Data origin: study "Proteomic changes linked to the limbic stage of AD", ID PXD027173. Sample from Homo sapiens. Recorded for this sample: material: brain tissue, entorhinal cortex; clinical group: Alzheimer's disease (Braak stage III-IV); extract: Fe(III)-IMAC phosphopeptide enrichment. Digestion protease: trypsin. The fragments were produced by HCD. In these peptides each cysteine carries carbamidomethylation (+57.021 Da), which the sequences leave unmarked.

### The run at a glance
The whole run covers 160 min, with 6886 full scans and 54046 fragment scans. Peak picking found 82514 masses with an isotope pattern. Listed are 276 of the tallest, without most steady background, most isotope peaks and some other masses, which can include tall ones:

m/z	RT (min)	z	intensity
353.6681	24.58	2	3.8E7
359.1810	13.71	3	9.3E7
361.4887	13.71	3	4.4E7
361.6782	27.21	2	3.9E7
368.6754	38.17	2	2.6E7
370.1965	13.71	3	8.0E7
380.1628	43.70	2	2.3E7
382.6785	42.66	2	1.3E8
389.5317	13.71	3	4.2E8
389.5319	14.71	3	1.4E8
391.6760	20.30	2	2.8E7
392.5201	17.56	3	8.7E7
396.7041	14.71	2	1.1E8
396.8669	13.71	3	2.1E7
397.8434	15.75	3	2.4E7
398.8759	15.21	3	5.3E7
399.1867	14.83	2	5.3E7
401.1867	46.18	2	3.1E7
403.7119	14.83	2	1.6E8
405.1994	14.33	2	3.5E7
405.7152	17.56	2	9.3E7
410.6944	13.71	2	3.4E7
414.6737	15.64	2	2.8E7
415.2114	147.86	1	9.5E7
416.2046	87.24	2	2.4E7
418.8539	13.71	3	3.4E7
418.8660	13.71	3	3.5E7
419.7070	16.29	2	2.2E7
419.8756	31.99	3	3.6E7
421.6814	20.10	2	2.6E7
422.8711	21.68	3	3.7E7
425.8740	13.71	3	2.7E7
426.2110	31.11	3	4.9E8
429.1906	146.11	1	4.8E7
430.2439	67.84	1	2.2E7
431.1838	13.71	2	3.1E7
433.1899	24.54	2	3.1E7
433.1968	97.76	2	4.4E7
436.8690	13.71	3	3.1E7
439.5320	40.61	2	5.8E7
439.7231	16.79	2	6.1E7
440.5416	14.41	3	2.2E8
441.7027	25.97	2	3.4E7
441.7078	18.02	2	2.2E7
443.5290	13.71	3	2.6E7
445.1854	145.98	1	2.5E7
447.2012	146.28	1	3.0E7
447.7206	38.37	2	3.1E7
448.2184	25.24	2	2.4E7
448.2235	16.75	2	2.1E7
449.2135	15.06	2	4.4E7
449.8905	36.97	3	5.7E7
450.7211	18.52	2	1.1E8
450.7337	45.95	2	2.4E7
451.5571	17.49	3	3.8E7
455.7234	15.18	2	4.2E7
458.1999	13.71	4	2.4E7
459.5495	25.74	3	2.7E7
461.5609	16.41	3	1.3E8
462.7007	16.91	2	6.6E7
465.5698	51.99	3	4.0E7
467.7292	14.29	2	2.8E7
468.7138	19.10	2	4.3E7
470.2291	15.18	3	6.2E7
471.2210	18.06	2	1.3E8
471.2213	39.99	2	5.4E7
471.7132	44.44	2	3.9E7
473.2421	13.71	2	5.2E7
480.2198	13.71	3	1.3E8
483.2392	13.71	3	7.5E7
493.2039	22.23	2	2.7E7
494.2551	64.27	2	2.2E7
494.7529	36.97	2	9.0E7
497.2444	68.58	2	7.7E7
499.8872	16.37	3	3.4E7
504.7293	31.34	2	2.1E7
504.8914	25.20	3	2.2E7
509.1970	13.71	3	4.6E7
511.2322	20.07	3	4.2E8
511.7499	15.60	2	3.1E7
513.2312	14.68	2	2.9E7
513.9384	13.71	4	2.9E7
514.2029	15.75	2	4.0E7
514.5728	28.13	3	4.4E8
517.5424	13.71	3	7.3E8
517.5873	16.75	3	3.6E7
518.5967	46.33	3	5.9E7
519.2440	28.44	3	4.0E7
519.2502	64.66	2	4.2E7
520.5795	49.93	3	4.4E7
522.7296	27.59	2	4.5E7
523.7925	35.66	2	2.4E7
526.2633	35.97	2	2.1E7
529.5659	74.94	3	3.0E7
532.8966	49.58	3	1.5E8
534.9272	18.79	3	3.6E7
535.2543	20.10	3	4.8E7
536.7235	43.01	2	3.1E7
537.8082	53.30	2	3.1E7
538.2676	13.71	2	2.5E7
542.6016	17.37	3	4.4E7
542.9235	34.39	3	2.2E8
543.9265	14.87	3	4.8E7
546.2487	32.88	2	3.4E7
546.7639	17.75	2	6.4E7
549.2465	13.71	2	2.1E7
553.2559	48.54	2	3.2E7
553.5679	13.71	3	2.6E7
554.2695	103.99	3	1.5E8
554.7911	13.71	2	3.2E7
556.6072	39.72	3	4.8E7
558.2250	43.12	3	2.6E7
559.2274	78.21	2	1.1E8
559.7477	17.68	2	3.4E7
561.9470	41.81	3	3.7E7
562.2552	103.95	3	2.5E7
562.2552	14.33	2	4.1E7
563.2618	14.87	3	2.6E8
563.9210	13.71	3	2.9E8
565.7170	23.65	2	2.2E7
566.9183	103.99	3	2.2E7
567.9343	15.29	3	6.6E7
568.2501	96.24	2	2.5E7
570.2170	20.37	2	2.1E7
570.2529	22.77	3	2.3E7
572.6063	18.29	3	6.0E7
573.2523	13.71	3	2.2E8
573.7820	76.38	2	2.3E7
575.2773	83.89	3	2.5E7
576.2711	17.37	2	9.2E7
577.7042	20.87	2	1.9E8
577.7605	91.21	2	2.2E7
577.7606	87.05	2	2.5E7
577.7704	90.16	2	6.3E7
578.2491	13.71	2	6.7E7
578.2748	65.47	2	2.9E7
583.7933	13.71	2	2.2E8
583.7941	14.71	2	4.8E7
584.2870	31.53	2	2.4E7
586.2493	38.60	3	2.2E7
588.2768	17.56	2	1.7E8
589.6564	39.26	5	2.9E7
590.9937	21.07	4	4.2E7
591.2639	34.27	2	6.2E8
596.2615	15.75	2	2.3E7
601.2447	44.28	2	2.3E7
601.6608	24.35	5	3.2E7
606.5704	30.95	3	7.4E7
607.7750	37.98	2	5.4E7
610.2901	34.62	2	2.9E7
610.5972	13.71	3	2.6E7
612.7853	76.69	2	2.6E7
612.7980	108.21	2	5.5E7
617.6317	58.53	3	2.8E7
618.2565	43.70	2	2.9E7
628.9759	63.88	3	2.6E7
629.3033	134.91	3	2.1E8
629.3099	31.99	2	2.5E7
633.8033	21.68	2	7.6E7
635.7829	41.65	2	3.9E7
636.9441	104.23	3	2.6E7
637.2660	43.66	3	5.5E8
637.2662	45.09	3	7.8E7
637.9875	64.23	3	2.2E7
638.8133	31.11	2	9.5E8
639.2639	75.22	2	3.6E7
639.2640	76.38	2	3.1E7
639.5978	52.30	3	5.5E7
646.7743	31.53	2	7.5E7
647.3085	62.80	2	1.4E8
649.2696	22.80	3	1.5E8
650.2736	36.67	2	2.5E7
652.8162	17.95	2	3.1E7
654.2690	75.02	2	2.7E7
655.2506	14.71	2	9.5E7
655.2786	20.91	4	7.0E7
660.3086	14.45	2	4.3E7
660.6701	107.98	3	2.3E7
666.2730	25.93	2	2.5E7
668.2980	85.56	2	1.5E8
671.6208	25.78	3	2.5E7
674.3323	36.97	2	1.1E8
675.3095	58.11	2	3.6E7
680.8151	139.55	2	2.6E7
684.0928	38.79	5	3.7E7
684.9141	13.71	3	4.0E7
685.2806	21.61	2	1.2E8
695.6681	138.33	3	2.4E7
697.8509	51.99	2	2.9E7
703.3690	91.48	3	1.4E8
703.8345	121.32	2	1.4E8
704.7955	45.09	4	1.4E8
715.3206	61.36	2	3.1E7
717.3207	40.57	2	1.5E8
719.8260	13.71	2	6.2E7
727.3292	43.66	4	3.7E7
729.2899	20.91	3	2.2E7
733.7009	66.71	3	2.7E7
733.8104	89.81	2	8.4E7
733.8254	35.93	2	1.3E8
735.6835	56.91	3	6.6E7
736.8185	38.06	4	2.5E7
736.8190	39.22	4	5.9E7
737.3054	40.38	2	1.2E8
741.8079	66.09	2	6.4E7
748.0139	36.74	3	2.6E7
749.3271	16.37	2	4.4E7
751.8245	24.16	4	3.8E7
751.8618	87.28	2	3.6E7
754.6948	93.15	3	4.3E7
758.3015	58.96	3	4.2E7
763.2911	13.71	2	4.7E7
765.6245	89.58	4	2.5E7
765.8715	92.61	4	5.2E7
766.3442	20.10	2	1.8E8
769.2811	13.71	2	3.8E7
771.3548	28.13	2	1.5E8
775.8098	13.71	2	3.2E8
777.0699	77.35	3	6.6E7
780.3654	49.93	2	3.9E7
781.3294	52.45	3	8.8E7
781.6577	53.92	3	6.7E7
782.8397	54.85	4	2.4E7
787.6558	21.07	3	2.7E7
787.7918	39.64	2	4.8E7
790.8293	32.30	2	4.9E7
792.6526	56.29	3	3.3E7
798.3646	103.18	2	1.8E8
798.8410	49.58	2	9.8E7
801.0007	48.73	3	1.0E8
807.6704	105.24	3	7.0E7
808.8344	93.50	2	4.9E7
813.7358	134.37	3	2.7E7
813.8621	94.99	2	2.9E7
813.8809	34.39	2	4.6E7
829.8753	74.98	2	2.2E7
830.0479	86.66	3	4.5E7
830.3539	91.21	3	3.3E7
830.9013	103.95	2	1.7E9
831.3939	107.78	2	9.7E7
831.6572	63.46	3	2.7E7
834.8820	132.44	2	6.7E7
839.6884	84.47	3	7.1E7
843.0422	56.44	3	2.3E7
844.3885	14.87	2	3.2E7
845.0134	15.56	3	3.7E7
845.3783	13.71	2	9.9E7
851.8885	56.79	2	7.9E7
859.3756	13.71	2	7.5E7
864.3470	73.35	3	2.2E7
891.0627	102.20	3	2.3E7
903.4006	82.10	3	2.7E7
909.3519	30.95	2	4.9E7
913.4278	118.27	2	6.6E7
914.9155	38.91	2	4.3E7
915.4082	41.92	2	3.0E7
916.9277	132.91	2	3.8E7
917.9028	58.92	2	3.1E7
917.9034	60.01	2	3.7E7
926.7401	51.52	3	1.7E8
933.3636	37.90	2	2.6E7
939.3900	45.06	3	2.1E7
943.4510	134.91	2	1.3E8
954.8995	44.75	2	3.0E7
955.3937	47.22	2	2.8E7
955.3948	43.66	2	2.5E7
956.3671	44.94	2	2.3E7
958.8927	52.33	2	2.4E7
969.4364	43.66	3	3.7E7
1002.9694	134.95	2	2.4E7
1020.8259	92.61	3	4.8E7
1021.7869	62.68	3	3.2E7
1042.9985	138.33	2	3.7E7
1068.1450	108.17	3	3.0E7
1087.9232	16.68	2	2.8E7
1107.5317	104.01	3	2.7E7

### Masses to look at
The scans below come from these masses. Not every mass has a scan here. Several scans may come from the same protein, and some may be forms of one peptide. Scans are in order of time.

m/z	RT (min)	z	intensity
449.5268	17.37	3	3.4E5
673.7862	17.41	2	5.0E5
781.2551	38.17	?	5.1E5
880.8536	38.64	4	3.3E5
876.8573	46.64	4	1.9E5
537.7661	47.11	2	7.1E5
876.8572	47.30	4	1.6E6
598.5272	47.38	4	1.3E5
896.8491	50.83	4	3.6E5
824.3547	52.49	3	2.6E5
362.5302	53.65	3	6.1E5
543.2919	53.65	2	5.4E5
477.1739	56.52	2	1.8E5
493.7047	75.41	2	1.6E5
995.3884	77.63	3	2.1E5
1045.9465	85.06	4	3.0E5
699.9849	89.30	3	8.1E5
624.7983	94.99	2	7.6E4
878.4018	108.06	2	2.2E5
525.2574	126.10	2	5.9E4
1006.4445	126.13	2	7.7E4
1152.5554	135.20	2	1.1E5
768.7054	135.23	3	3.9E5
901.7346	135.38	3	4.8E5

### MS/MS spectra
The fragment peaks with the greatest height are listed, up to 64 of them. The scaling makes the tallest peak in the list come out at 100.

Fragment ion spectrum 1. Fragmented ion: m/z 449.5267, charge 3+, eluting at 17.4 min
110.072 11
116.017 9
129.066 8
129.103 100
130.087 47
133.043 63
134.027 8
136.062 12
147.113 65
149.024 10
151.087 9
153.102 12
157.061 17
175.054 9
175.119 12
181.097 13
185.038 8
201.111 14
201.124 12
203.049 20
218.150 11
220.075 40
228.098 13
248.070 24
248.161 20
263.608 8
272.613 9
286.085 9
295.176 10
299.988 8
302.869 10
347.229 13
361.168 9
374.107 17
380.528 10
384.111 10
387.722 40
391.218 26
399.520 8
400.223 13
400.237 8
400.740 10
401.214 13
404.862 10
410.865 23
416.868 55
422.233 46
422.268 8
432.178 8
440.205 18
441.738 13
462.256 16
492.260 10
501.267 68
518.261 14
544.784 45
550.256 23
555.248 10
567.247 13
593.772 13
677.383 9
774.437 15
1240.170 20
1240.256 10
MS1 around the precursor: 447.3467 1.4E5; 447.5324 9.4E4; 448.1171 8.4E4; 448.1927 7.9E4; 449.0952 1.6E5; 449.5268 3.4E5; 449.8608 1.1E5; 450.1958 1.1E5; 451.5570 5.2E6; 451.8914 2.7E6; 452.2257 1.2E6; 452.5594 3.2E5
What it could be:
1. CSTGS[+79.9663]PSKDVTK (0.95)
From: Centrosomal protein of 170 kDa (CEP170, Q5SW79)
Labelled peaks:
147.113 → y1
248.161 → y2
347.229 → y3
462.256 → y4
677.383 → y6
774.437 → y7
387.722 → y7²⁺
550.256 → y10²⁺
593.772 → y11²⁺
248.070 → b2
129.103 → y1-H2O
130.087 → y1-NH3
422.233 → y8-H3PO4²⁺
501.267 → y10-H3PO4²⁺
544.784 → y11-H3PO4²⁺
133.043 → a1
220.075 → a2
416.868 → prec-H3PO4³⁺
201.124 → internal VT

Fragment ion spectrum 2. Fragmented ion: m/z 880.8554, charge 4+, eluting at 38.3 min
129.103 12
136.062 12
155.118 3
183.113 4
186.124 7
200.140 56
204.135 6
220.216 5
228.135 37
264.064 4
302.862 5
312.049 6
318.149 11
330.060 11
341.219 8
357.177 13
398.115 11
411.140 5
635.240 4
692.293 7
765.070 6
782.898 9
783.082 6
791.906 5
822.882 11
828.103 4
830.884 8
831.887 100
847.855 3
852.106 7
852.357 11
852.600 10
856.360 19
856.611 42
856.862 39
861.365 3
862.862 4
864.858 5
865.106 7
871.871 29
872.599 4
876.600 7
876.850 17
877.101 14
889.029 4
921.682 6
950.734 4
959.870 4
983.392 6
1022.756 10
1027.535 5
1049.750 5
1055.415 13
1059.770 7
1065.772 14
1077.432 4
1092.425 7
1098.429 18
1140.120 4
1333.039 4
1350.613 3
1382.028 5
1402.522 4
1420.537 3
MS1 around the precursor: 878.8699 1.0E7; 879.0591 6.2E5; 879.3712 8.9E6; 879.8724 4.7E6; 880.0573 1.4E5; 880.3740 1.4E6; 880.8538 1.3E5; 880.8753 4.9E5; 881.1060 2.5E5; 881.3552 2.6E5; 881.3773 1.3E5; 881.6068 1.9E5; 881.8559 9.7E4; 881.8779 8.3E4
What it could be:
1. NLESEGKPEDEGSTEDEGKS[+79.9663]DEEEKPDM[+15.9949]EGK (0.50)
2. NLESEGKPEDEGS[+79.9663]TEDEGKSDEEEKPDM[+15.9949]EGK (0.05)
3. other (0.45)
Same sequence; the site is what is uncertain.
From: Transcription elongation factor A protein-like 5 (TCEAL5, Q5H9L2), if the peptide is right
Labelled peaks for the first candidate:
204.135 → y2
692.293 → y6
959.870 → y16²⁺
1382.028 → y24²⁺
921.682 → y24³⁺
983.392 → y26³⁺
1055.415 → y28³⁺
1098.429 → y29³⁺
228.135 → b2
357.177 → b3
129.103 → y1-H2O
186.124 → y2-H2O
1333.039 → y24-H3PO4²⁺
200.140 → a2
856.360 → prec-H3PO4⁴⁺
864.858 → prec-CH4SO⁴⁺
876.600 → prec-NH3⁴⁺
856.611 → prec-H3PO4⁴⁺ 13C
856.862 → prec-H3PO4⁴⁺ 13C2
865.106 → prec-CH4SO⁴⁺ 13C
876.850 → prec-NH3⁴⁺ 13C
877.101 → prec-NH3⁴⁺ 13C2

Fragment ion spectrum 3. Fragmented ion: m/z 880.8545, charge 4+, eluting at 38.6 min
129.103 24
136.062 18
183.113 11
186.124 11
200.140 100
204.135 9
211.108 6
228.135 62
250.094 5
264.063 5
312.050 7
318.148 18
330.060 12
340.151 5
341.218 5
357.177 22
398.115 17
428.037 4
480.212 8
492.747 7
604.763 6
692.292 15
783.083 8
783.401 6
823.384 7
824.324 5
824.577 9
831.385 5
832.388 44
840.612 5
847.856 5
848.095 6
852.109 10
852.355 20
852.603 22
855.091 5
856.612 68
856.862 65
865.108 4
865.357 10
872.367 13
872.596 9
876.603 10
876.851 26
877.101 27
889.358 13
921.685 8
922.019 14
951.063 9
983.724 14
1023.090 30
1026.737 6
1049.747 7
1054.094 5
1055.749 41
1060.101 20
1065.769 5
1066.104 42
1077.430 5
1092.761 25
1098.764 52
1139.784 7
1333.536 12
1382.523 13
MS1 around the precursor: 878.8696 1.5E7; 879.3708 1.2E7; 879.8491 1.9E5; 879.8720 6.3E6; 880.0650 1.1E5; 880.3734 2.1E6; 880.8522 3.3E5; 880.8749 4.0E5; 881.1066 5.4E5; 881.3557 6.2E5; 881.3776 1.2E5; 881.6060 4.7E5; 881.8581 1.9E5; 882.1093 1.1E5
What it could be:
1. NLESEGKPEDEGS[+79.9663]TEDEGKSDEEEKPDM[+15.9949]EGK (0.20)
2. NLESEGKPEDEGSTEDEGKS[+79.9663]DEEEKPDM[+15.9949]EGK (0.15)
3. NLES[+79.9663]EGKPEDEGSTEDEGKSDEEEKPDM[+15.9949]EGK (0.15)
4. NLESEGKPEDEGST[+79.9663]EDEGKSDEEEKPDM[+15.9949]EGK (0.10)
5. other (0.40)
Same sequence; the site is what is uncertain.
From: Transcription elongation factor A protein-like 5 (TCEAL5, Q5H9L2), if the peptide is right
Labelled peaks for the first candidate:
204.135 → y2
480.212 → y4
692.292 → y6
921.685 → y24³⁺
228.135 → b2
357.177 → b3
129.103 → y1-H2O
186.124 → y2-H2O
211.108 → b2-NH3
340.151 → b3-NH3
200.140 → a2
876.603 → prec-NH3⁴⁺
876.851 → prec-NH3⁴⁺ 13C
877.101 → prec-NH3⁴⁺ 13C2
922.019 → y24³⁺ 13C

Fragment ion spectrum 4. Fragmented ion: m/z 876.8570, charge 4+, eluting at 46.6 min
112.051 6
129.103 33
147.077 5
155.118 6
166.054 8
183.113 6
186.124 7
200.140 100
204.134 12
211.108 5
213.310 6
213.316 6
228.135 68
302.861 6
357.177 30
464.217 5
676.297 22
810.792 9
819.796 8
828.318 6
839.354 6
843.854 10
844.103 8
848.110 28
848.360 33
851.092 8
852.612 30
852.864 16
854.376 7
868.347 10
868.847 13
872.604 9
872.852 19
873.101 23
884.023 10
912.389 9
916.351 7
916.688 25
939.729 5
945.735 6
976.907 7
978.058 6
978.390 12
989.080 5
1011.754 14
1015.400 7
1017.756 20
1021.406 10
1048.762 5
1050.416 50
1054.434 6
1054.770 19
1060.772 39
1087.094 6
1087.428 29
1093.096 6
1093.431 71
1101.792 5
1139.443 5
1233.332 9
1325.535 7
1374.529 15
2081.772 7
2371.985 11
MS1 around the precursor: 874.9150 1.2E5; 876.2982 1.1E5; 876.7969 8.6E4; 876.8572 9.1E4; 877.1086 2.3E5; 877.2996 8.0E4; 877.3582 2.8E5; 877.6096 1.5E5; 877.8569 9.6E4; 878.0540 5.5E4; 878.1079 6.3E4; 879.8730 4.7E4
What it could be:
1. NLESEGKPEDEGS[+79.9663]TEDEGKSDEEEKPDMEGK (0.35)
2. NLES[+79.9663]EGKPEDEGSTEDEGKSDEEEKPDMEGK (0.30)
3. NLESEGKPEDEGST[+79.9663]EDEGKSDEEEKPDMEGK (0.15)
4. other (0.20)
Same sequence; the site is what is uncertain.
From: Transcription elongation factor A protein-like 5 (TCEAL5, Q5H9L2)
Labelled peaks for the first candidate:
204.134 → y2
464.217 → y4
676.297 → y6
854.376 → y15²⁺
916.351 → y24³⁺
978.058 → y26³⁺
1093.096 → y29³⁺
228.135 → b2
357.177 → b3
129.103 → y1-H2O
186.124 → y2-H2O
211.108 → b2-NH3
200.140 → a2
872.604 → prec-NH3⁴⁺
872.852 → prec-NH3⁴⁺ 13C
873.101 → prec-NH3⁴⁺ 13C2
978.390 → y26³⁺ 13C

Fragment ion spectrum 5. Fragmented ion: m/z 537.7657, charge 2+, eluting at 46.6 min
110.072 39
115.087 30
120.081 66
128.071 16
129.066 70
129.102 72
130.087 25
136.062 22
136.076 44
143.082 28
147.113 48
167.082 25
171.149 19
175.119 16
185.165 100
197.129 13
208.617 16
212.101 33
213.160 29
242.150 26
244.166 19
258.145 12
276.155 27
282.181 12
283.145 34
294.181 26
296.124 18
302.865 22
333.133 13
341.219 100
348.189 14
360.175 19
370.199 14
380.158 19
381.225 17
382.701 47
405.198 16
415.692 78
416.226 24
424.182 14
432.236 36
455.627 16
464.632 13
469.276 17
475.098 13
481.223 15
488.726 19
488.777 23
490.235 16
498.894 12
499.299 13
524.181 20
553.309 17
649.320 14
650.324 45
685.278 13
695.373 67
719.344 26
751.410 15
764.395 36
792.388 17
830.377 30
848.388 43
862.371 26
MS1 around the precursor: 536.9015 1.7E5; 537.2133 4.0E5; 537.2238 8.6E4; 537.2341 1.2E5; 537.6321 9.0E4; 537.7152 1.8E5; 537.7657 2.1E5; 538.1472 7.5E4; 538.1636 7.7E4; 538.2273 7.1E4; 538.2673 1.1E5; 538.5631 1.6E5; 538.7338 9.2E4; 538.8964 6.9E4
What it could be:
1. LVS[+79.9663]PEQPPK (0.99)
From: Band 4.1-like protein 2 (EPB41L2, O43491)
Labelled peaks:
147.113 → y1
244.166 → y2
341.219 → y3
469.276 → y4
695.373 → y6
348.189 → y6²⁺
862.371 → y7
481.223 → y8²⁺
213.160 → b2
380.158 → b3
129.102 → y1-H2O
130.087 → y1-NH3
764.395 → y7-H3PO4
382.701 → y7-H3PO4²⁺
432.236 → y8-H3PO4²⁺
282.181 → b3-H3PO4
185.165 → a2
488.777 → prec-H3PO4²⁺

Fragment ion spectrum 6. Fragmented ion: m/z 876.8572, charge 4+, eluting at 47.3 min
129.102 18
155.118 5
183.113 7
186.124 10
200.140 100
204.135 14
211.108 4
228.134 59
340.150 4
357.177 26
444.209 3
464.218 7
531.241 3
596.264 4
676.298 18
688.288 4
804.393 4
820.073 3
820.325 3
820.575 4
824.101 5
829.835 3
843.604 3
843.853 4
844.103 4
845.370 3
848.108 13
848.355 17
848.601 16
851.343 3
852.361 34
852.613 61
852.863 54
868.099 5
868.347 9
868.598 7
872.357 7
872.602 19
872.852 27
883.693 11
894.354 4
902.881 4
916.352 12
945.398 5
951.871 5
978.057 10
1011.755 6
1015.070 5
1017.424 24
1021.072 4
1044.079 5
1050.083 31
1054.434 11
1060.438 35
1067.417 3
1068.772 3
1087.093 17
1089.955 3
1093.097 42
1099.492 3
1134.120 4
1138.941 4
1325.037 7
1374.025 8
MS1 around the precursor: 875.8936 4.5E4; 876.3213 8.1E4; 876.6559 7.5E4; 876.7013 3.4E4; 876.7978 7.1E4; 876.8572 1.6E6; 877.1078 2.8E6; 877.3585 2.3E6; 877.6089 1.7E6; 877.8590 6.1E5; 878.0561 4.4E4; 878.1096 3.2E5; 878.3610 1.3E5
What it could be:
1. NLESEGKPEDEGSTEDEGKS[+79.9663]DEEEKPDMEGK (0.99)
From: Transcription elongation factor A protein-like 5 (TCEAL5, Q5H9L2)
Labelled peaks:
204.135 → y2
464.218 → y4
676.298 → y6
804.393 → y7
596.264 → y10²⁺
829.835 → y14²⁺
894.354 → y15²⁺
951.871 → y16²⁺
1138.941 → y20²⁺
1374.025 → y24²⁺
916.352 → y24³⁺
978.057 → y26³⁺
1021.072 → y27³⁺
1050.083 → y28³⁺
1093.097 → y29³⁺
820.073 → y29⁴⁺
228.134 → b2
357.177 → b3
444.209 → b4
1099.492 → b10
129.102 → y1-H2O
186.124 → y2-H2O
688.288 → y12-H3PO4²⁺
845.370 → y15-H3PO4²⁺
902.881 → y16-H3PO4²⁺
1089.955 → y20-H3PO4²⁺
1325.037 → y24-H3PO4²⁺
211.108 → b2-NH3
340.150 → b3-NH3
200.140 → a2
852.361 → prec-H3PO4⁴⁺
872.357 → prec-H2O⁴⁺
872.602 → prec-NH3⁴⁺
820.325 → y29⁴⁺ 13C
820.575 → y29⁴⁺ 13C2
852.613 → prec-H3PO4⁴⁺ 13C
852.863 → prec-H3PO4⁴⁺ 13C2
872.852 → prec-NH3⁴⁺ 13C

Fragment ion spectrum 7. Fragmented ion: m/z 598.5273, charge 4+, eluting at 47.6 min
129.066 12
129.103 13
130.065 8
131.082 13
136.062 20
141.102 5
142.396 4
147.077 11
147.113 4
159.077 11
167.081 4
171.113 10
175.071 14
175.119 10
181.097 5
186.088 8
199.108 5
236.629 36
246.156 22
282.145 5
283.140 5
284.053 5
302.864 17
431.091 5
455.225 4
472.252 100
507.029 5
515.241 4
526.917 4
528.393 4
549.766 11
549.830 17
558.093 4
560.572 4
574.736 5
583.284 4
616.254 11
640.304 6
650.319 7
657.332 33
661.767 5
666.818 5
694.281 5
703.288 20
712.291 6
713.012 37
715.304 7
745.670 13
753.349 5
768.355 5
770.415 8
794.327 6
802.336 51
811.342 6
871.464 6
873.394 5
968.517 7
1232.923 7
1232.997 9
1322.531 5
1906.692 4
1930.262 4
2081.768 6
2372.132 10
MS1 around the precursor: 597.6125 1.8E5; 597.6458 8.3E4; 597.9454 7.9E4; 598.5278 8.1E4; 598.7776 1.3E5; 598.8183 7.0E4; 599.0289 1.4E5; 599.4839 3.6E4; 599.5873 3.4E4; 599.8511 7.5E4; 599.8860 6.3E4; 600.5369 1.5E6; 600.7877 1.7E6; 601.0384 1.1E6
What it could be:
1. SSPVNNHHS[+79.9663]PGQTPTLGQPEAR (0.85)
2. other (0.15)
From: Centrosomal protein of 170 kDa (CEP170, Q5SW79) (or a close relative)
Labelled peaks:
175.119 → y1
246.156 → y2
472.252 → y4
236.629 → y4²⁺
657.332 → y6
770.415 → y7
871.464 → y8
968.517 → y9
175.071 → b2
873.394 → b8
1322.531 → b12
661.767 → b12²⁺
712.291 → b13²⁺
811.342 → b15²⁺
455.225 → y4-NH3
583.284 → y5-NH3
640.304 → y6-NH3
703.288 → b13-H2O²⁺
802.336 → b15-H2O²⁺
147.077 → a2
171.113 → internal LG
181.097 → internal TP-H2O
186.088 → internal GQ
199.108 → internal TP
283.140 → internal PGQ

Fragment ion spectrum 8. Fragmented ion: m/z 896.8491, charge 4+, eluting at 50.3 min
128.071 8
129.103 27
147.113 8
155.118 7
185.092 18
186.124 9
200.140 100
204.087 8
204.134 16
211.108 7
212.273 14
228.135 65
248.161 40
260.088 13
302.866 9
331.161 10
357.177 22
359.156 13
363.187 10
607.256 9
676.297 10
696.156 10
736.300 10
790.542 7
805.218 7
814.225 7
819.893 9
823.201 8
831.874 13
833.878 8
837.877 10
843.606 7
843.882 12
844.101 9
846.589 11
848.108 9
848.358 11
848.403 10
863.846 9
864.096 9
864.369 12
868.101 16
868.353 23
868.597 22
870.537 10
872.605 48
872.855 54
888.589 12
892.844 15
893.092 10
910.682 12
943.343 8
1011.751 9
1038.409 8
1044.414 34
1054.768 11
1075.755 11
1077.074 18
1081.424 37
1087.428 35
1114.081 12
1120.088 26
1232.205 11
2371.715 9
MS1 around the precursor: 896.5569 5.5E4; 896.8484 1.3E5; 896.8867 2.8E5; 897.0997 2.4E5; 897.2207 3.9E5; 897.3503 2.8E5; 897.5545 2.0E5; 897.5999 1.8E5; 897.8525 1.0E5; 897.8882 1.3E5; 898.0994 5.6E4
What it could be:
1. NLES[+79.9663]EGKPEDEGS[+79.9663]TEDEGKSDEEEKPDMEGK (0.15)
2. NLES[+79.9663]EGKPEDEGSTEDEGKS[+79.9663]DEEEKPDMEGK (0.10)
3. NLESEGKPEDEGS[+79.9663]TEDEGKS[+79.9663]DEEEKPDMEGK (0.10)
4. NLES[+79.9663]EGKPEDEGST[+79.9663]EDEGKSDEEEKPDMEGK (0.10)
5. other (0.55)
Same sequence; the site is what is uncertain.
From: Transcription elongation factor A protein-like 5 (TCEAL5, Q5H9L2), if the peptide is right
Labelled peaks for the first candidate:
147.113 → y1
204.134 → y2
676.297 → y6
228.135 → b2
357.177 → b3
129.103 → y1-H2O
186.124 → y2-H2O
211.108 → b2-NH3
200.140 → a2
331.161 → internal KSD

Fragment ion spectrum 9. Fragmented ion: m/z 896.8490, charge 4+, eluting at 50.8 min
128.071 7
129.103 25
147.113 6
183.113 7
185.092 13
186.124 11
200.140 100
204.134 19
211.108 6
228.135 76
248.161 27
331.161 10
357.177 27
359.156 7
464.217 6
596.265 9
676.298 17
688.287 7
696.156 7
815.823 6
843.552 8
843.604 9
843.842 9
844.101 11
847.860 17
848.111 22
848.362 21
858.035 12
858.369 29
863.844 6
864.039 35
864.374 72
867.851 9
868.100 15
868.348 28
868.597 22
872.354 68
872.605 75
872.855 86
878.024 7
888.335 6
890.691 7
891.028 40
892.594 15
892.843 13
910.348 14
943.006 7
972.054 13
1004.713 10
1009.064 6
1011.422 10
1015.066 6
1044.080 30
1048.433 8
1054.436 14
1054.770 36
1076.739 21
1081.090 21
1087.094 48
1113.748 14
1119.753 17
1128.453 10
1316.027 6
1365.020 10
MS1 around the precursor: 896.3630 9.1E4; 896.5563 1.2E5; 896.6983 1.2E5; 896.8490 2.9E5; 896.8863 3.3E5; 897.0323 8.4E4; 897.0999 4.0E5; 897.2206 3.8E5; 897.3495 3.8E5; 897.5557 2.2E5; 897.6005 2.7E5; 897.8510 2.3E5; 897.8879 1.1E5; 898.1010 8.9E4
What it could be:
1. NLESEGKPEDEGS[+79.9663]TEDEGKS[+79.9663]DEEEKPDMEGK (0.45)
2. NLESEGKPEDEGST[+79.9663]EDEGKS[+79.9663]DEEEKPDMEGK (0.20)
3. NLES[+79.9663]EGKPEDEGSTEDEGKS[+79.9663]DEEEKPDMEGK (0.15)
4. other (0.20)
Same sequence; the site is what is uncertain.
From: Transcription elongation factor A protein-like 5 (TCEAL5, Q5H9L2), if the peptide is right
Labelled peaks for the first candidate:
147.113 → y1
204.134 → y2
464.217 → y4
676.298 → y6
596.265 → y10²⁺
943.006 → y24³⁺
1004.713 → y26³⁺
1076.739 → y28³⁺
1119.753 → y29³⁺
228.135 → b2
357.177 → b3
129.103 → y1-H2O
186.124 → y2-H2O
688.287 → y12-H3PO4²⁺
1365.020 → y24-H3PO4²⁺
211.108 → b2-NH3
200.140 → a2
872.354 → prec-H3PO4⁴⁺
892.594 → prec-NH3⁴⁺
872.605 → prec-H3PO4⁴⁺ 13C
872.855 → prec-H3PO4⁴⁺ 13C2
892.843 → prec-NH3⁴⁺ 13C

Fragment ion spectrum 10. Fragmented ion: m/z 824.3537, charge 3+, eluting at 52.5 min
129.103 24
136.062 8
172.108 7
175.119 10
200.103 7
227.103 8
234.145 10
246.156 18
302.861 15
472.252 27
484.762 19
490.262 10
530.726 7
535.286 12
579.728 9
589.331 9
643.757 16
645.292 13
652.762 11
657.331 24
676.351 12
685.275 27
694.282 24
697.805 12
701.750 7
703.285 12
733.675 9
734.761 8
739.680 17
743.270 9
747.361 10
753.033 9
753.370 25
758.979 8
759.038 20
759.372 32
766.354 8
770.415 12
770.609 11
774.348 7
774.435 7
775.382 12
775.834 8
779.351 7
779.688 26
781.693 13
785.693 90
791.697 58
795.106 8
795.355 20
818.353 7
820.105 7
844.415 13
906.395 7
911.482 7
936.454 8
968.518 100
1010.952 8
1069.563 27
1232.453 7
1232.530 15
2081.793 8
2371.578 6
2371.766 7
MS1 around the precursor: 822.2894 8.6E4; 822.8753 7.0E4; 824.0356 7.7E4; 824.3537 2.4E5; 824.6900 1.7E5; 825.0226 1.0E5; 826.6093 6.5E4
Compared with scan 7, this peptide measures about 79.96 Da heavier. Recurring here: that scan's y1, y2, y4, y6, y7 and y9. Shifted by that mass, divided by the ion's charge: scan 7's b12²⁺ to 701.750.
What it could be:
1. SS[+79.9663]PVNNHHS[+79.9663]PGQTPTLGQPEAR (0.70)
2. S[+79.9663]SPVNNHHS[+79.9663]PGQTPTLGQPEAR (0.20)
Same sequence; the site is what is uncertain.
From: Centrosomal protein of 170 kDa (CEP170, Q5SW79) (or a close relative)
Labelled peaks for the first candidate:
175.119 → y1
246.156 → y2
472.252 → y4
657.331 → y6
770.415 → y7
968.518 → y9
484.762 → y9²⁺
1069.563 → y10
535.286 → y10²⁺
676.351 → y13²⁺
1010.952 → y18²⁺
739.680 → y20³⁺
701.750 → b12²⁺
652.762 → b12-H3PO4²⁺
703.285 → b13-H3PO4²⁺
743.270 → b13-H2O²⁺
791.697 → prec-H3PO4³⁺
818.353 → prec-H2O³⁺

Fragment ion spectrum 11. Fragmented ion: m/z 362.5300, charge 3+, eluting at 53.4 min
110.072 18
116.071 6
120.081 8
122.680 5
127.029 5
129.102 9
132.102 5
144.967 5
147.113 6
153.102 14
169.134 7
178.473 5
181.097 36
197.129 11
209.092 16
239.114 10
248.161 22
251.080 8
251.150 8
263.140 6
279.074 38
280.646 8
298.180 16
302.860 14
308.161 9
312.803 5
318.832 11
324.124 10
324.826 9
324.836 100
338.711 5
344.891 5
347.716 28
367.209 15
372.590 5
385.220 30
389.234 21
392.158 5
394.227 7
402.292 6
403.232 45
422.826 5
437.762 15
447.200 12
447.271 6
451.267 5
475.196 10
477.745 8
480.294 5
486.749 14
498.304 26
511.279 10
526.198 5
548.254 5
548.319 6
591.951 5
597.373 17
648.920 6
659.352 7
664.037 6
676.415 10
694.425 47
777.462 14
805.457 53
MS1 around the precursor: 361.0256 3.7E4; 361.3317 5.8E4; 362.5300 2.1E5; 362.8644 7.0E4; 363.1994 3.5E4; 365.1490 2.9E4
What it could be:
1. IPT[+79.9663]PVIHTK (0.99)
From: Creatine kinase U-type, mitochondrial (CKMT1A, P12532)
Labelled peaks:
147.113 → y1
248.161 → y2
385.220 → y3
498.304 → y4
597.373 → y5
694.425 → y6
347.716 → y6²⁺
486.749 → y8²⁺
324.836 → y8³⁺
392.158 → b3
129.102 → y1-H2O
116.071 → y2-NH3²⁺
367.209 → y3-H2O
480.294 → y4-H2O
676.415 → y6-H2O
338.711 → y6-H2O²⁺
777.462 → y7-H3PO4
389.234 → y7-H3PO4²⁺
437.762 → y8-H3PO4²⁺
477.745 → y8-H2O²⁺
447.271 → internal PVIH
451.267 → internal VIHT
475.196 → internal PT[+79.9663]PV
548.319 → internal PVIHT
110.072 → imm(H)

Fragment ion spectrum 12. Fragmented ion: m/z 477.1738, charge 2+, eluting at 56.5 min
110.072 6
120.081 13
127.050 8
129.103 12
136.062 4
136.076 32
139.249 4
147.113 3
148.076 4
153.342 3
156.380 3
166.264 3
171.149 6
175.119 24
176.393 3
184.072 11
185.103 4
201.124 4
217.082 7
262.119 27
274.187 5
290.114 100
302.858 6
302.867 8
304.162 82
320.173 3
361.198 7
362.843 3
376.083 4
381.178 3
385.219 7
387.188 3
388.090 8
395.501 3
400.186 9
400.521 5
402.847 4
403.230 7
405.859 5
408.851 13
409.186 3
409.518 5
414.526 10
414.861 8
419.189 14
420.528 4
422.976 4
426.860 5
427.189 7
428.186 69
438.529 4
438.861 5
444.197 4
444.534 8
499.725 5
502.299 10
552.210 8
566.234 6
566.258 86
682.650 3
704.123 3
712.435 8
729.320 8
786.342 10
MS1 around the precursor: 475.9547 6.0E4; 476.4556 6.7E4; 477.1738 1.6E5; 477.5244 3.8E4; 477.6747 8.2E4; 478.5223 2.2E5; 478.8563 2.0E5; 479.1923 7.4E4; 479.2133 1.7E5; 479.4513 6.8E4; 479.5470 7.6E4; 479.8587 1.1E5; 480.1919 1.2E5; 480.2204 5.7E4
What it could be:
1. S[+79.9663]GYFDER (0.99)
From: Creatine kinase U-type, mitochondrial (CKMT1A, P12532)
Labelled peaks:
175.119 → y1
304.162 → y2
419.189 → y3
566.258 → y4
729.320 → y5
786.342 → y6
388.090 → b3
127.050 → b2-H3PO4
290.114 → b3-H3PO4
552.210 → b5-H3PO4
428.186 → prec-H3PO4²⁺
120.081 → imm(F)
136.076 → imm(Y)

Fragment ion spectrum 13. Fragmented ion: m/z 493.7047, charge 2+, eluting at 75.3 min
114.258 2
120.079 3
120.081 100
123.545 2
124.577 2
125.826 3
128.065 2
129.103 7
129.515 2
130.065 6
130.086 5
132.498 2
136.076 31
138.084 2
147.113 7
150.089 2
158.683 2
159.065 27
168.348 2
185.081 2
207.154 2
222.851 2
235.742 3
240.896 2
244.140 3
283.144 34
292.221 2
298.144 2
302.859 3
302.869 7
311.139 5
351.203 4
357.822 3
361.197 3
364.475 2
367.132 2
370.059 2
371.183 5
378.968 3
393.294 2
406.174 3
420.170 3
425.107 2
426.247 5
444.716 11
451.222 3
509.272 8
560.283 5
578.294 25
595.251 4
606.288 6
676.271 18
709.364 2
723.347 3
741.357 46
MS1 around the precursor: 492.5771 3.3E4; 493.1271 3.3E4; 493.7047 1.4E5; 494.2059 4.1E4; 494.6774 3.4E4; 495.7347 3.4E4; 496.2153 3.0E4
What it could be:
1. FYS[+79.9663]GTGFK (0.99)
From: V-type proton ATPase 116 kDa subunit a 1 (ATP6V0A1, Q93050)
Labelled peaks:
147.113 → y1
351.203 → y3
509.272 → y5
676.271 → y6
420.170 → y7²⁺
311.139 → b2
129.103 → y1-H2O
130.086 → y1-NH3
578.294 → y6-H3PO4
741.357 → y7-H3PO4
371.183 → y7-H3PO4²⁺
595.251 → b6-H3PO4
283.144 → a2
444.716 → prec-H3PO4²⁺
120.081 → imm(F)
136.076 → imm(Y)

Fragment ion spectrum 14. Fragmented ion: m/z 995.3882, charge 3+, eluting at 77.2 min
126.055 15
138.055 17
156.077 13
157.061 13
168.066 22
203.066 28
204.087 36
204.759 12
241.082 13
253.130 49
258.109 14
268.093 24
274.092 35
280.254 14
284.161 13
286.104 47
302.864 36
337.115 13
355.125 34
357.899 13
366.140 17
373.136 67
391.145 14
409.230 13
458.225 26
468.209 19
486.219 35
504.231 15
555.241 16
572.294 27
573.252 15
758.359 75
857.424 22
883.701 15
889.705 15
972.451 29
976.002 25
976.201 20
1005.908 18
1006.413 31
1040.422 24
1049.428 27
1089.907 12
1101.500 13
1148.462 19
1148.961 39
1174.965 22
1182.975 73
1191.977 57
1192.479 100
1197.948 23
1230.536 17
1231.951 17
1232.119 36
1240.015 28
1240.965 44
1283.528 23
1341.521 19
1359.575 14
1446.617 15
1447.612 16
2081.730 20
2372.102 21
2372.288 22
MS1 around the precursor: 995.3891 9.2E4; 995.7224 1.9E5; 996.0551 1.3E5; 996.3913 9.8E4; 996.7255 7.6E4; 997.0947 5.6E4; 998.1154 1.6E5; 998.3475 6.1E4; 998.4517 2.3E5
What it could be:
1. DSTSLSSES[+79.9663]SSSSSESEEEDVGEYRPH (0.55)
2. DSTSLSS[+79.9663]ESSSSSSESEEEDVGEYRPH (0.15)
3. DSTSLSSESSSSSS[+79.9663]ESEEEDVGEYRPH (0.05)
4. DSTSLSSESSSSS[+79.9663]SESEEEDVGEYRPH (0.05)
5. other (0.20)
Same sequence; the site is what is uncertain.
From: Band 4.1-like protein 2 (EPB41L2, O43491)
Labelled peaks for the first candidate:
156.077 → y1
253.130 → y2
409.230 → y3
572.294 → y4
758.359 → y6
857.424 → y7
972.451 → y8
1101.500 → y9
1230.536 → y10
1359.575 → y11
1446.617 → y12
1005.908 → y18²⁺
1240.965 → y22²⁺
203.066 → b2
391.145 → b4
504.231 → b5
1040.422 → y19-H3PO4²⁺
1148.462 → y21-H3PO4²⁺
1191.977 → y22-H3PO4²⁺
1231.951 → y22-H2O²⁺
286.104 → b3-H2O
373.136 → b4-H2O
486.219 → b5-H2O
573.252 → b6-H2O
1006.413 → y18²⁺ 13C
1148.961 → y21-H3PO4²⁺ 13C
1192.479 → y22-H3PO4²⁺ 13C
1447.612 → y12 13C

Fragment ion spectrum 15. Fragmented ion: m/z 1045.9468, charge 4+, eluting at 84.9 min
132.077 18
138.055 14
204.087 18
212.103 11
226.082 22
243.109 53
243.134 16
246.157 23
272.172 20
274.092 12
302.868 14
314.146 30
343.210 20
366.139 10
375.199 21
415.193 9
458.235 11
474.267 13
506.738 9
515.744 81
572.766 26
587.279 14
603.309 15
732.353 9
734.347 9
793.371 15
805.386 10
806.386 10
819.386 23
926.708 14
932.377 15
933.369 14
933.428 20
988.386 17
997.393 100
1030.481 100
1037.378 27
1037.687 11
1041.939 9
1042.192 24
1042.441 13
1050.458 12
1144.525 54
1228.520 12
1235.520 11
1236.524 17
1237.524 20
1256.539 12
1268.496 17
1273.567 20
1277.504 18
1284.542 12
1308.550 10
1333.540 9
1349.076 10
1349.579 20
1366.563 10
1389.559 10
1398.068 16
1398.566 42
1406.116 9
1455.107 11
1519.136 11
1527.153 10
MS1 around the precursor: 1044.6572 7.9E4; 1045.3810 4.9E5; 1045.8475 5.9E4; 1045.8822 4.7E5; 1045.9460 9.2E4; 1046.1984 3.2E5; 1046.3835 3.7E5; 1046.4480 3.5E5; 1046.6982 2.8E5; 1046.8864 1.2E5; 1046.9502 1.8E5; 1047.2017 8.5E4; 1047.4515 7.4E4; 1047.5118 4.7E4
What it could be:
1. NQATSATS[+79.9663]EKDNDDDQSDKGTYTIELENPNSEEVEAR (0.25)
2. NQATS[+79.9663]ATSEKDNDDDQSDKGTYTIELENPNSEEVEAR (0.20)
3. NQATSATSEKDNDDDQS[+79.9663]DKGTYTIELENPNSEEVEAR (0.15)
4. NQATSAT[+79.9663]SEKDNDDDQSDKGTYTIELENPNSEEVEAR (0.15)
5. other (0.25)
Same sequence; the site is what is uncertain.
From: Centrosomal protein of 170 kDa (CEP170, Q5SW79), if the peptide is right
Labelled peaks for the first candidate:
246.157 → y2
375.199 → y3
474.267 → y4
603.309 → y5
732.353 → y6
819.386 → y7
933.428 → y8
1030.481 → y9
515.744 → y9²⁺
1144.525 → y10
572.766 → y10²⁺
1273.567 → y11
243.109 → b2
314.146 → b3
415.193 → b4
1333.540 → b24²⁺
1398.068 → b25²⁺
932.377 → b25³⁺
1519.136 → b27²⁺
506.738 → y9-H2O²⁺
1256.539 → y11-NH3
806.386 → y14-NH3²⁺
226.082 → b2-NH3
1268.496 → b23-NH3²⁺
1284.542 → b24-H3PO4²⁺
1349.076 → b25-H3PO4²⁺
1389.559 → b25-NH3²⁺
1527.153 → b28-H3PO4²⁺
212.103 → internal NP
243.134 → internal IE
1349.579 → b25-H3PO4²⁺ 13C
1398.566 → b25²⁺ 13C

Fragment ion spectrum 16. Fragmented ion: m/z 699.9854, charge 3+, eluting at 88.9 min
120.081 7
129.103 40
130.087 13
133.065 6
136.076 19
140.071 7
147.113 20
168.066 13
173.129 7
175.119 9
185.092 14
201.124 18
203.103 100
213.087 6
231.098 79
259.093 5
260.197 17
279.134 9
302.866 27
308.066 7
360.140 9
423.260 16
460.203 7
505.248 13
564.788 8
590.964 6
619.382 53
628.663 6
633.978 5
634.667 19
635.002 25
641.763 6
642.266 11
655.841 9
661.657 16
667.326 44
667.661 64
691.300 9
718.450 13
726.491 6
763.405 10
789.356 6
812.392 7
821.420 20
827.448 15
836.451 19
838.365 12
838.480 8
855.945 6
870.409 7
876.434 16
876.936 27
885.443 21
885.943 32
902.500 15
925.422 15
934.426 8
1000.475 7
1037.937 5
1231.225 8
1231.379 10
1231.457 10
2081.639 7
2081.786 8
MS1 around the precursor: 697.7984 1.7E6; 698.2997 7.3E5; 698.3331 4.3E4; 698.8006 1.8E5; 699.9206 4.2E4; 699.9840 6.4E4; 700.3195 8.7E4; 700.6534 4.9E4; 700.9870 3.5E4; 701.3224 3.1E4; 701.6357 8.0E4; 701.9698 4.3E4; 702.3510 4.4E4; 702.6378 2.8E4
What it could be:
1. TEEDSKS[+79.9663]IKS[+79.9663]DVPVYLK (0.95)
From: Centrosomal protein of 170 kDa (CEP170, Q5SW79)
Labelled peaks:
147.113 → y1
260.197 → y2
423.260 → y3
619.382 → y5
718.450 → y6
1000.475 → y8
564.788 → y9²⁺
812.392 → y13²⁺
934.426 → y15²⁺
231.098 → b2
360.140 → b3
129.103 → y1-H2O
130.087 → y1-NH3
902.500 → y8-H3PO4
655.841 → y11-H3PO4²⁺
763.405 → y13-H3PO4²⁺
885.443 → y15-H3PO4²⁺
925.422 → y15-H2O²⁺
213.087 → b2-H2O
641.763 → b11-H3PO4²⁺
691.300 → b12-H3PO4²⁺
789.356 → b14-H3PO4²⁺
203.103 → a2
667.326 → prec-H3PO4³⁺
259.093 → internal EE
460.203 → internal EDSK
136.076 → imm(Y)
667.661 → prec-H3PO4³⁺ 13C
885.943 → y15-H3PO4²⁺ 13C

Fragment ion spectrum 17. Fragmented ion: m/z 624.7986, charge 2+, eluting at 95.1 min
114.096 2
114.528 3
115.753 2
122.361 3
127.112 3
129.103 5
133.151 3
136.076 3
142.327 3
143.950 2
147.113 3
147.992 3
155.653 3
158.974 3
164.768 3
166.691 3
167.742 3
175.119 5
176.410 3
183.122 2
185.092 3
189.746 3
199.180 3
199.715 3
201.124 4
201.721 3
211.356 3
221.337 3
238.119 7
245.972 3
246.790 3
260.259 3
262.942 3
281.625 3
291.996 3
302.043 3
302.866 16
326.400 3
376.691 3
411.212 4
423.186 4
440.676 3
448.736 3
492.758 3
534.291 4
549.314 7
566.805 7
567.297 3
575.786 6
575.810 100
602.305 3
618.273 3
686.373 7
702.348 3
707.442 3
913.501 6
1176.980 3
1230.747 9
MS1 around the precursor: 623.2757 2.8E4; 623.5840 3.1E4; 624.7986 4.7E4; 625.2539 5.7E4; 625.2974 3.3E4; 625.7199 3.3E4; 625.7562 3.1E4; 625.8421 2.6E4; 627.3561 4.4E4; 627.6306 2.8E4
What it could be:
1. T[+79.9663]GPNLHGLFGR (0.99)
From: Cytochrome c (CYCS, P99999)
Labelled peaks:
175.119 → y1
549.314 → y5
686.373 → y6
913.501 → y8
534.291 → y10²⁺
448.736 → y8-NH3²⁺
238.119 → b3-H3PO4
602.305 → b6-H3PO4
575.810 → prec-H3PO4²⁺

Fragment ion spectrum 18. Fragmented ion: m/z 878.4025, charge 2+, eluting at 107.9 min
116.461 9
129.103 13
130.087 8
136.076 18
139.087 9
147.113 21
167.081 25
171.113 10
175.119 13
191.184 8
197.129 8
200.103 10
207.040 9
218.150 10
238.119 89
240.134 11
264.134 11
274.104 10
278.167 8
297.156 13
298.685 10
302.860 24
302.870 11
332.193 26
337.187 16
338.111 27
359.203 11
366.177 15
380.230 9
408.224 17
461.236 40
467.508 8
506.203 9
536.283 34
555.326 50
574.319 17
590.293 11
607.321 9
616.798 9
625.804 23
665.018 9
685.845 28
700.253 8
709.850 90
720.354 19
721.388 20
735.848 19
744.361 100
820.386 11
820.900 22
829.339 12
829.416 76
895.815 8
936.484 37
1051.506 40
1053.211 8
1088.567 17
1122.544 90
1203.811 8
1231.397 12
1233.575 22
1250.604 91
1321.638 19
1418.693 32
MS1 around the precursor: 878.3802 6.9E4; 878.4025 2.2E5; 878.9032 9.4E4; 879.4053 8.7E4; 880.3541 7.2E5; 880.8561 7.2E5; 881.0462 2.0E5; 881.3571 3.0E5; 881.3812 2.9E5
What it could be:
1. GLS[+79.9663]PAQADSQFLENAK (0.99)
From: Band 4.1-like protein 2 (EPB41L2, O43491)
Labelled peaks:
147.113 → y1
218.150 → y2
332.193 → y3
461.236 → y4
574.319 → y5
721.388 → y6
936.484 → y8
1051.506 → y9
1122.544 → y10
1250.604 → y11
625.804 → y11²⁺
1321.638 → y12
1418.693 → y13
709.850 → y13²⁺
171.113 → b2
338.111 → b3
506.203 → b5
129.103 → y1-H2O
130.087 → y1-NH3
1233.575 → y11-NH3
616.798 → y11-H2O²⁺
744.361 → y14-H3PO4²⁺
240.134 → b3-H3PO4
337.187 → b4-H3PO4
408.224 → b5-H3PO4
536.283 → b6-H3PO4
607.321 → b7-H3PO4
829.416 → prec-H3PO4²⁺
200.103 → internal AQ
274.104 → internal ADS
297.156 → internal PAQ

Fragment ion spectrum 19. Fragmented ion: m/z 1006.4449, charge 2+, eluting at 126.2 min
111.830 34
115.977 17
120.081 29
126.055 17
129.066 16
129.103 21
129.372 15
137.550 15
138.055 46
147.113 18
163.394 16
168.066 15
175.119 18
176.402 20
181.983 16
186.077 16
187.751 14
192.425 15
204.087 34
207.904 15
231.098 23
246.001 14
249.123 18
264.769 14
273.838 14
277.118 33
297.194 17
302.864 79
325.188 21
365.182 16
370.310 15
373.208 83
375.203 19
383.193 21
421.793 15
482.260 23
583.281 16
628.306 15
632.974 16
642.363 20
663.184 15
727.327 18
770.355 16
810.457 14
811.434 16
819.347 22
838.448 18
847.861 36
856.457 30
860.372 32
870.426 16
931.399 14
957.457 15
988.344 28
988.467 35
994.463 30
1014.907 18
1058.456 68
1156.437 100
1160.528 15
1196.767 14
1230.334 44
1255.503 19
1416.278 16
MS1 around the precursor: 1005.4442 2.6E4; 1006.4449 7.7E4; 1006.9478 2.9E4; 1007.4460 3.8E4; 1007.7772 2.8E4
What it could be:
1. GFIGPGIDVPAPDM[+15.9949]S[+79.9663]TGER (0.60)
2. GFIGPGIDVPAPDM[+15.9949]ST[+79.9663]GER (0.30)
Same sequence; the site is what is uncertain.
From: Glutamate dehydrogenase 1, mitochondrial (GLUD1, P00367)
Labelled peaks for the first candidate:
175.119 → y1
988.344 → y8
1156.437 → y10
1255.503 → y11
819.347 → y15²⁺
847.861 → y16²⁺
375.203 → b4
642.363 → b7
856.457 → b9
1058.456 → y10-H3PO4
770.355 → y15-H3PO4²⁺
838.448 → b9-H2O
957.457 → prec-H3PO4²⁺
325.188 → internal IGPG
383.193 → internal PGID
482.260 → internal PGIDV
120.081 → imm(F)

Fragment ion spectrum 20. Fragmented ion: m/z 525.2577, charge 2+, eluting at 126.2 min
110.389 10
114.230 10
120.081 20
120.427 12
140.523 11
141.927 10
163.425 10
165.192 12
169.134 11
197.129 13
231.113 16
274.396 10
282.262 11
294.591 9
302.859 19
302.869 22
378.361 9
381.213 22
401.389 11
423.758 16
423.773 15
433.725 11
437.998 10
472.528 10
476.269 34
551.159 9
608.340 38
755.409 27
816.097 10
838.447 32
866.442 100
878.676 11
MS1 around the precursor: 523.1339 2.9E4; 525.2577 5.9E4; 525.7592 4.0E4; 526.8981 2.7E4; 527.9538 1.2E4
What it could be:
1. LT[+79.9663]FLNSFK (0.99)
From: V-type proton ATPase 116 kDa subunit a 1 (ATP6V0A1, Q93050) (or a close relative)
Labelled peaks:
381.213 → y3
608.340 → y5
755.409 → y6
838.447 → y7-H3PO4
197.129 → b2-H3PO4
476.269 → prec-H3PO4²⁺
120.081 → imm(F)

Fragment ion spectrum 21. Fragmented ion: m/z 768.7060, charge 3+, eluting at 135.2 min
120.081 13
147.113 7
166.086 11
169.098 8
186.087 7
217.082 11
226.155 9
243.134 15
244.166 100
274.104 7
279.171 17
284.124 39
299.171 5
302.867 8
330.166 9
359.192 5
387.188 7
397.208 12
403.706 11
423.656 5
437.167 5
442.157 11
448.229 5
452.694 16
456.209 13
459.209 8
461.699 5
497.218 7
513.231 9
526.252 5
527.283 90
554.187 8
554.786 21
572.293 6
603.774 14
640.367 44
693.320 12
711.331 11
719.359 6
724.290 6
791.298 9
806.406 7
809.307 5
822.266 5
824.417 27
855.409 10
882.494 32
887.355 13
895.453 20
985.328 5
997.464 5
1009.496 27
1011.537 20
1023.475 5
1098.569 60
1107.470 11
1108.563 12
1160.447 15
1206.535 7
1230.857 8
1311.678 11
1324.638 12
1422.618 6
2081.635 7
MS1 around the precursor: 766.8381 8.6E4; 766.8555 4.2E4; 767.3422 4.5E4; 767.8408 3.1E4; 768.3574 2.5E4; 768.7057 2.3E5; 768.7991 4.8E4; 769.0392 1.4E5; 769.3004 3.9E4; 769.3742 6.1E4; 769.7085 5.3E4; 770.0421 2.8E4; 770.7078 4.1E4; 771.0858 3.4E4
What it could be:
1. LS[+79.9663]SGEGPTLANVSELELPADPK (0.55)
2. LSS[+79.9663]GEGPTLANVSELELPADPK (0.45)
Same sequence; the site is what is uncertain.
From: Fibroblast growth factor receptor 3 (FGFR3, P22607)
Labelled peaks for the first candidate:
147.113 → y1
244.166 → y2
359.192 → y3
527.283 → y5
640.367 → y6
882.494 → y8
1011.537 → y9
1098.569 → y10
1311.678 → y12
554.187 → b5
809.307 → b8
1107.470 → b11
1206.535 → b12
1422.618 → b14
226.155 → y2-H2O
456.209 → b5-H3PO4
513.231 → b6-H3PO4
711.331 → b8-H3PO4
791.298 → b8-H2O
824.417 → b9-H3PO4
895.453 → b10-H3PO4
1009.496 → b11-H3PO4
1108.563 → b12-H3PO4
1324.638 → b14-H3PO4
169.098 → internal PA
186.087 → internal AN
217.082 → internal SE
243.134 → internal EL
274.104 → internal SGE
284.124 → internal EGP
299.171 → internal LAN
330.166 → internal SEL
397.208 → internal LPAD
459.209 → internal SELE

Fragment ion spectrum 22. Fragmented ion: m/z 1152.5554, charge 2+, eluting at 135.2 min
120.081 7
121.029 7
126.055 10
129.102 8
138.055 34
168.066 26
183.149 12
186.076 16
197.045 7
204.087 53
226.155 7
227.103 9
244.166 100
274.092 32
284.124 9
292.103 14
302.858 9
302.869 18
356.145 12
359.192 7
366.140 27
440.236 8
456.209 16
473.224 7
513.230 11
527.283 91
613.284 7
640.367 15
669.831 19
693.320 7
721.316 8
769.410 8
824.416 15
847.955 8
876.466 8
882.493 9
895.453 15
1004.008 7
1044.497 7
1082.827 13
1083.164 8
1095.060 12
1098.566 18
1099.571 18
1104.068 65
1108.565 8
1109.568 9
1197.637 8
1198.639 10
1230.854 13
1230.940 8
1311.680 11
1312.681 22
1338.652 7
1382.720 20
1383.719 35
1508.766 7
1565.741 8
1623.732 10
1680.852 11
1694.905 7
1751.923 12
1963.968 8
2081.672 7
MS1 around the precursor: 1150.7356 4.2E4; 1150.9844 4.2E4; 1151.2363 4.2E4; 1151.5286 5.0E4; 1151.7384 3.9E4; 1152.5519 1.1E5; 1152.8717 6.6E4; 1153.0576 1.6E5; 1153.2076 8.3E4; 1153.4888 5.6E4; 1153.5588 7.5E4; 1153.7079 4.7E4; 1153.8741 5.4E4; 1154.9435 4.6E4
What it could be:
1. LS[+79.9663]SGEGPTLANVSELELPADPK (0.40)
2. LSS[+79.9663]GEGPTLANVSELELPADPK (0.40)
3. LSSGEGPT[+79.9663]LANVSELELPADPK (0.20)
Same sequence; the site is what is uncertain.
From: Fibroblast growth factor receptor 3 (FGFR3, P22607)
Labelled peaks for the first candidate:
244.166 → y2
359.192 → y3
527.283 → y5
640.367 → y6
769.410 → y7
882.493 → y8
1098.566 → y10
1197.637 → y11
1311.680 → y12
1382.720 → y13
129.102 → y1-H2O
226.155 → y2-H2O
1004.008 → y20-NH3²⁺
456.209 → b5-H3PO4
513.230 → b6-H3PO4
824.416 → b9-H3PO4
895.453 → b10-H3PO4
1108.565 → b12-H3PO4
284.124 → internal EGP
1099.571 → y10 13C
1109.568 → b12-H3PO4 13C
1198.639 → y11 13C

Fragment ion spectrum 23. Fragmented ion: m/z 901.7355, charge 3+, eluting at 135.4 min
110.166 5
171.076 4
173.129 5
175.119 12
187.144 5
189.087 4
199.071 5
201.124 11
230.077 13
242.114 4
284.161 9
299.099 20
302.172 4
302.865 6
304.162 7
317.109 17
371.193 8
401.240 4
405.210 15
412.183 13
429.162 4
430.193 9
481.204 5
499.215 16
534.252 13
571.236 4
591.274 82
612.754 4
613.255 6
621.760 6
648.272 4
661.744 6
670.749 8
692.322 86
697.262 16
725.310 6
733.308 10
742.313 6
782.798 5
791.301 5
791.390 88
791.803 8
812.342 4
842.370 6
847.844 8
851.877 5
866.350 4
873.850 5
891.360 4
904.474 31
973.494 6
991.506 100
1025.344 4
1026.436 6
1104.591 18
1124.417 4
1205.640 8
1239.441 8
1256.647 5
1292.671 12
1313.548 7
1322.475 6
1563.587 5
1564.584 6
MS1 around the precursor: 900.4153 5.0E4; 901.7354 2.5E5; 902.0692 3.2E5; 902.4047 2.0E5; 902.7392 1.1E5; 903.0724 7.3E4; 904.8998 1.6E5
What it could be:
1. DNSISPES[+79.9663]DVDTASTISLVTGETER (0.75)
2. DNSIS[+79.9663]PESDVDTASTISLVTGETER (0.25)
Same sequence; the site is what is uncertain.
From: Centrosomal protein of 170 kDa (CEP170, Q5SW79)
Labelled peaks for the first candidate:
175.119 → y1
304.162 → y2
405.210 → y3
534.252 → y4
591.274 → y5
692.322 → y6
791.390 → y7
904.474 → y8
991.506 → y9
1104.591 → y10
1205.640 → y11
1292.671 → y12
230.077 → b2
317.109 → b3
430.193 → b4
1025.344 → b9
1124.417 → b10
1239.441 → b11
973.494 → y9-H2O
299.099 → b3-H2O
412.183 → b4-H2O
499.215 → b5-H2O
725.310 → b7-H2O
812.342 → b8-H3PO4
1026.436 → b10-H3PO4
1322.475 → b12-H2O
1313.548 → b13-H3PO4
171.076 → internal ST-H2O
173.129 → internal SI-CO
189.087 → internal ST
201.124 → internal SI
284.161 → internal STI-H2O
302.172 → internal STI
401.240 → internal SLVT

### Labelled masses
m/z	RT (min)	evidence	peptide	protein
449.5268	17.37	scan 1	CSTGS[+79.9663]PSKDVTK	CEP170
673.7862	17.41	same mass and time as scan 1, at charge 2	CSTGS[+79.9663]PSKDVTK	CEP170
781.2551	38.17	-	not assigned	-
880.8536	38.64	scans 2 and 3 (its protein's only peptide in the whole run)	NLESEGKPEDEGSTEDEGKS[+79.9663]DEEEKPDM[+15.9949]EGK (uncertain)	TCEAL5, if the peptide is right (rests on one peptide)
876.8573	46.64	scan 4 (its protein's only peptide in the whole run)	NLESEGKPEDEGS[+79.9663]TEDEGKSDEEEKPDMEGK (site uncertain)	TCEAL5 (rests on one peptide)
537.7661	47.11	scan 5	LVS[+79.9663]PEQPPK	EPB41L2
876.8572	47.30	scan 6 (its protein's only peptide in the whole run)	NLESEGKPEDEGSTEDEGKS[+79.9663]DEEEKPDMEGK	TCEAL5 (rests on one peptide)
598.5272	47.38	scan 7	SSPVNNHHS[+79.9663]PGQTPTLGQPEAR	CEP170 (or a close relative)
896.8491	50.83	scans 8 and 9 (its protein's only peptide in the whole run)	NLESEGKPEDEGS[+79.9663]TEDEGKS[+79.9663]DEEEKPDMEGK (only a guess)	TCEAL5, if the peptide is right (rests on one peptide)
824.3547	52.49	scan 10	SS[+79.9663]PVNNHHS[+79.9663]PGQTPTLGQPEAR (site uncertain)	CEP170 (or a close relative)
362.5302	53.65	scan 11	IPT[+79.9663]PVIHTK	CKMT1A
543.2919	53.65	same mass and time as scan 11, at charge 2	IPT[+79.9663]PVIHTK	CKMT1A
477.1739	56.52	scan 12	S[+79.9663]GYFDER	CKMT1A
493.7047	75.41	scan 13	FYS[+79.9663]GTGFK	ATP6V0A1
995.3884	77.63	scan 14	DSTSLSSES[+79.9663]SSSSSESEEEDVGEYRPH (site uncertain)	EPB41L2
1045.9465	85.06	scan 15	NQATSATS[+79.9663]EKDNDDDQSDKGTYTIELENPNSEEVEAR (only a guess)	CEP170, if the peptide is right
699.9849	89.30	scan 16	TEEDSKS[+79.9663]IKS[+79.9663]DVPVYLK	CEP170
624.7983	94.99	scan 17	T[+79.9663]GPNLHGLFGR	CYCS
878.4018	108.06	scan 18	GLS[+79.9663]PAQADSQFLENAK	EPB41L2
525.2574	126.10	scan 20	LT[+79.9663]FLNSFK	ATP6V0A1 (or a close relative)
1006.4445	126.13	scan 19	GFIGPGIDVPAPDM[+15.9949]S[+79.9663]TGER (site uncertain)	GLUD1
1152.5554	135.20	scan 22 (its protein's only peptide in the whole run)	LS[+79.9663]SGEGPTLANVSELELPADPK (site uncertain)	FGFR3 (rests on one peptide)
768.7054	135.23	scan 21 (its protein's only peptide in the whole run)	LS[+79.9663]SGEGPTLANVSELELPADPK (site uncertain)	FGFR3 (rests on one peptide)
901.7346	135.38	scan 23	DNSISPES[+79.9663]DVDTASTISLVTGETER (site uncertain)	CEP170

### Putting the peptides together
- Scans 1, 7, 10, 16 and 23: 4 peptides of Centrosomal protein of 170 kDa (CEP170, Q5SW79). These scans cover residues 350-366, 926-950, 967-978 and 1521-1542 of its 1584 residues. 1 of the peptides could also come from a close relative. Scan 15 may belong here too.
- Scans 5, 14 and 18: 3 peptides of Band 4.1-like protein 2 (EPB41L2, O43491). These scans cover residues 384-399, 497-505 and 733-759 of its 1005 residues.
- Scans 11 and 12: 2 peptides of Creatine kinase U-type, mitochondrial (CKMT1A, P12532). These scans cover residues 151-157 and 408-416 of its 417 residues.
- Scans 13 and 20: 2 peptides of V-type proton ATPase 116 kDa subunit a 1 (ATP6V0A1, Q93050). These scans cover residues 529-536 and 814-821 of its 837 residues. 1 of the peptides could also come from a close relative.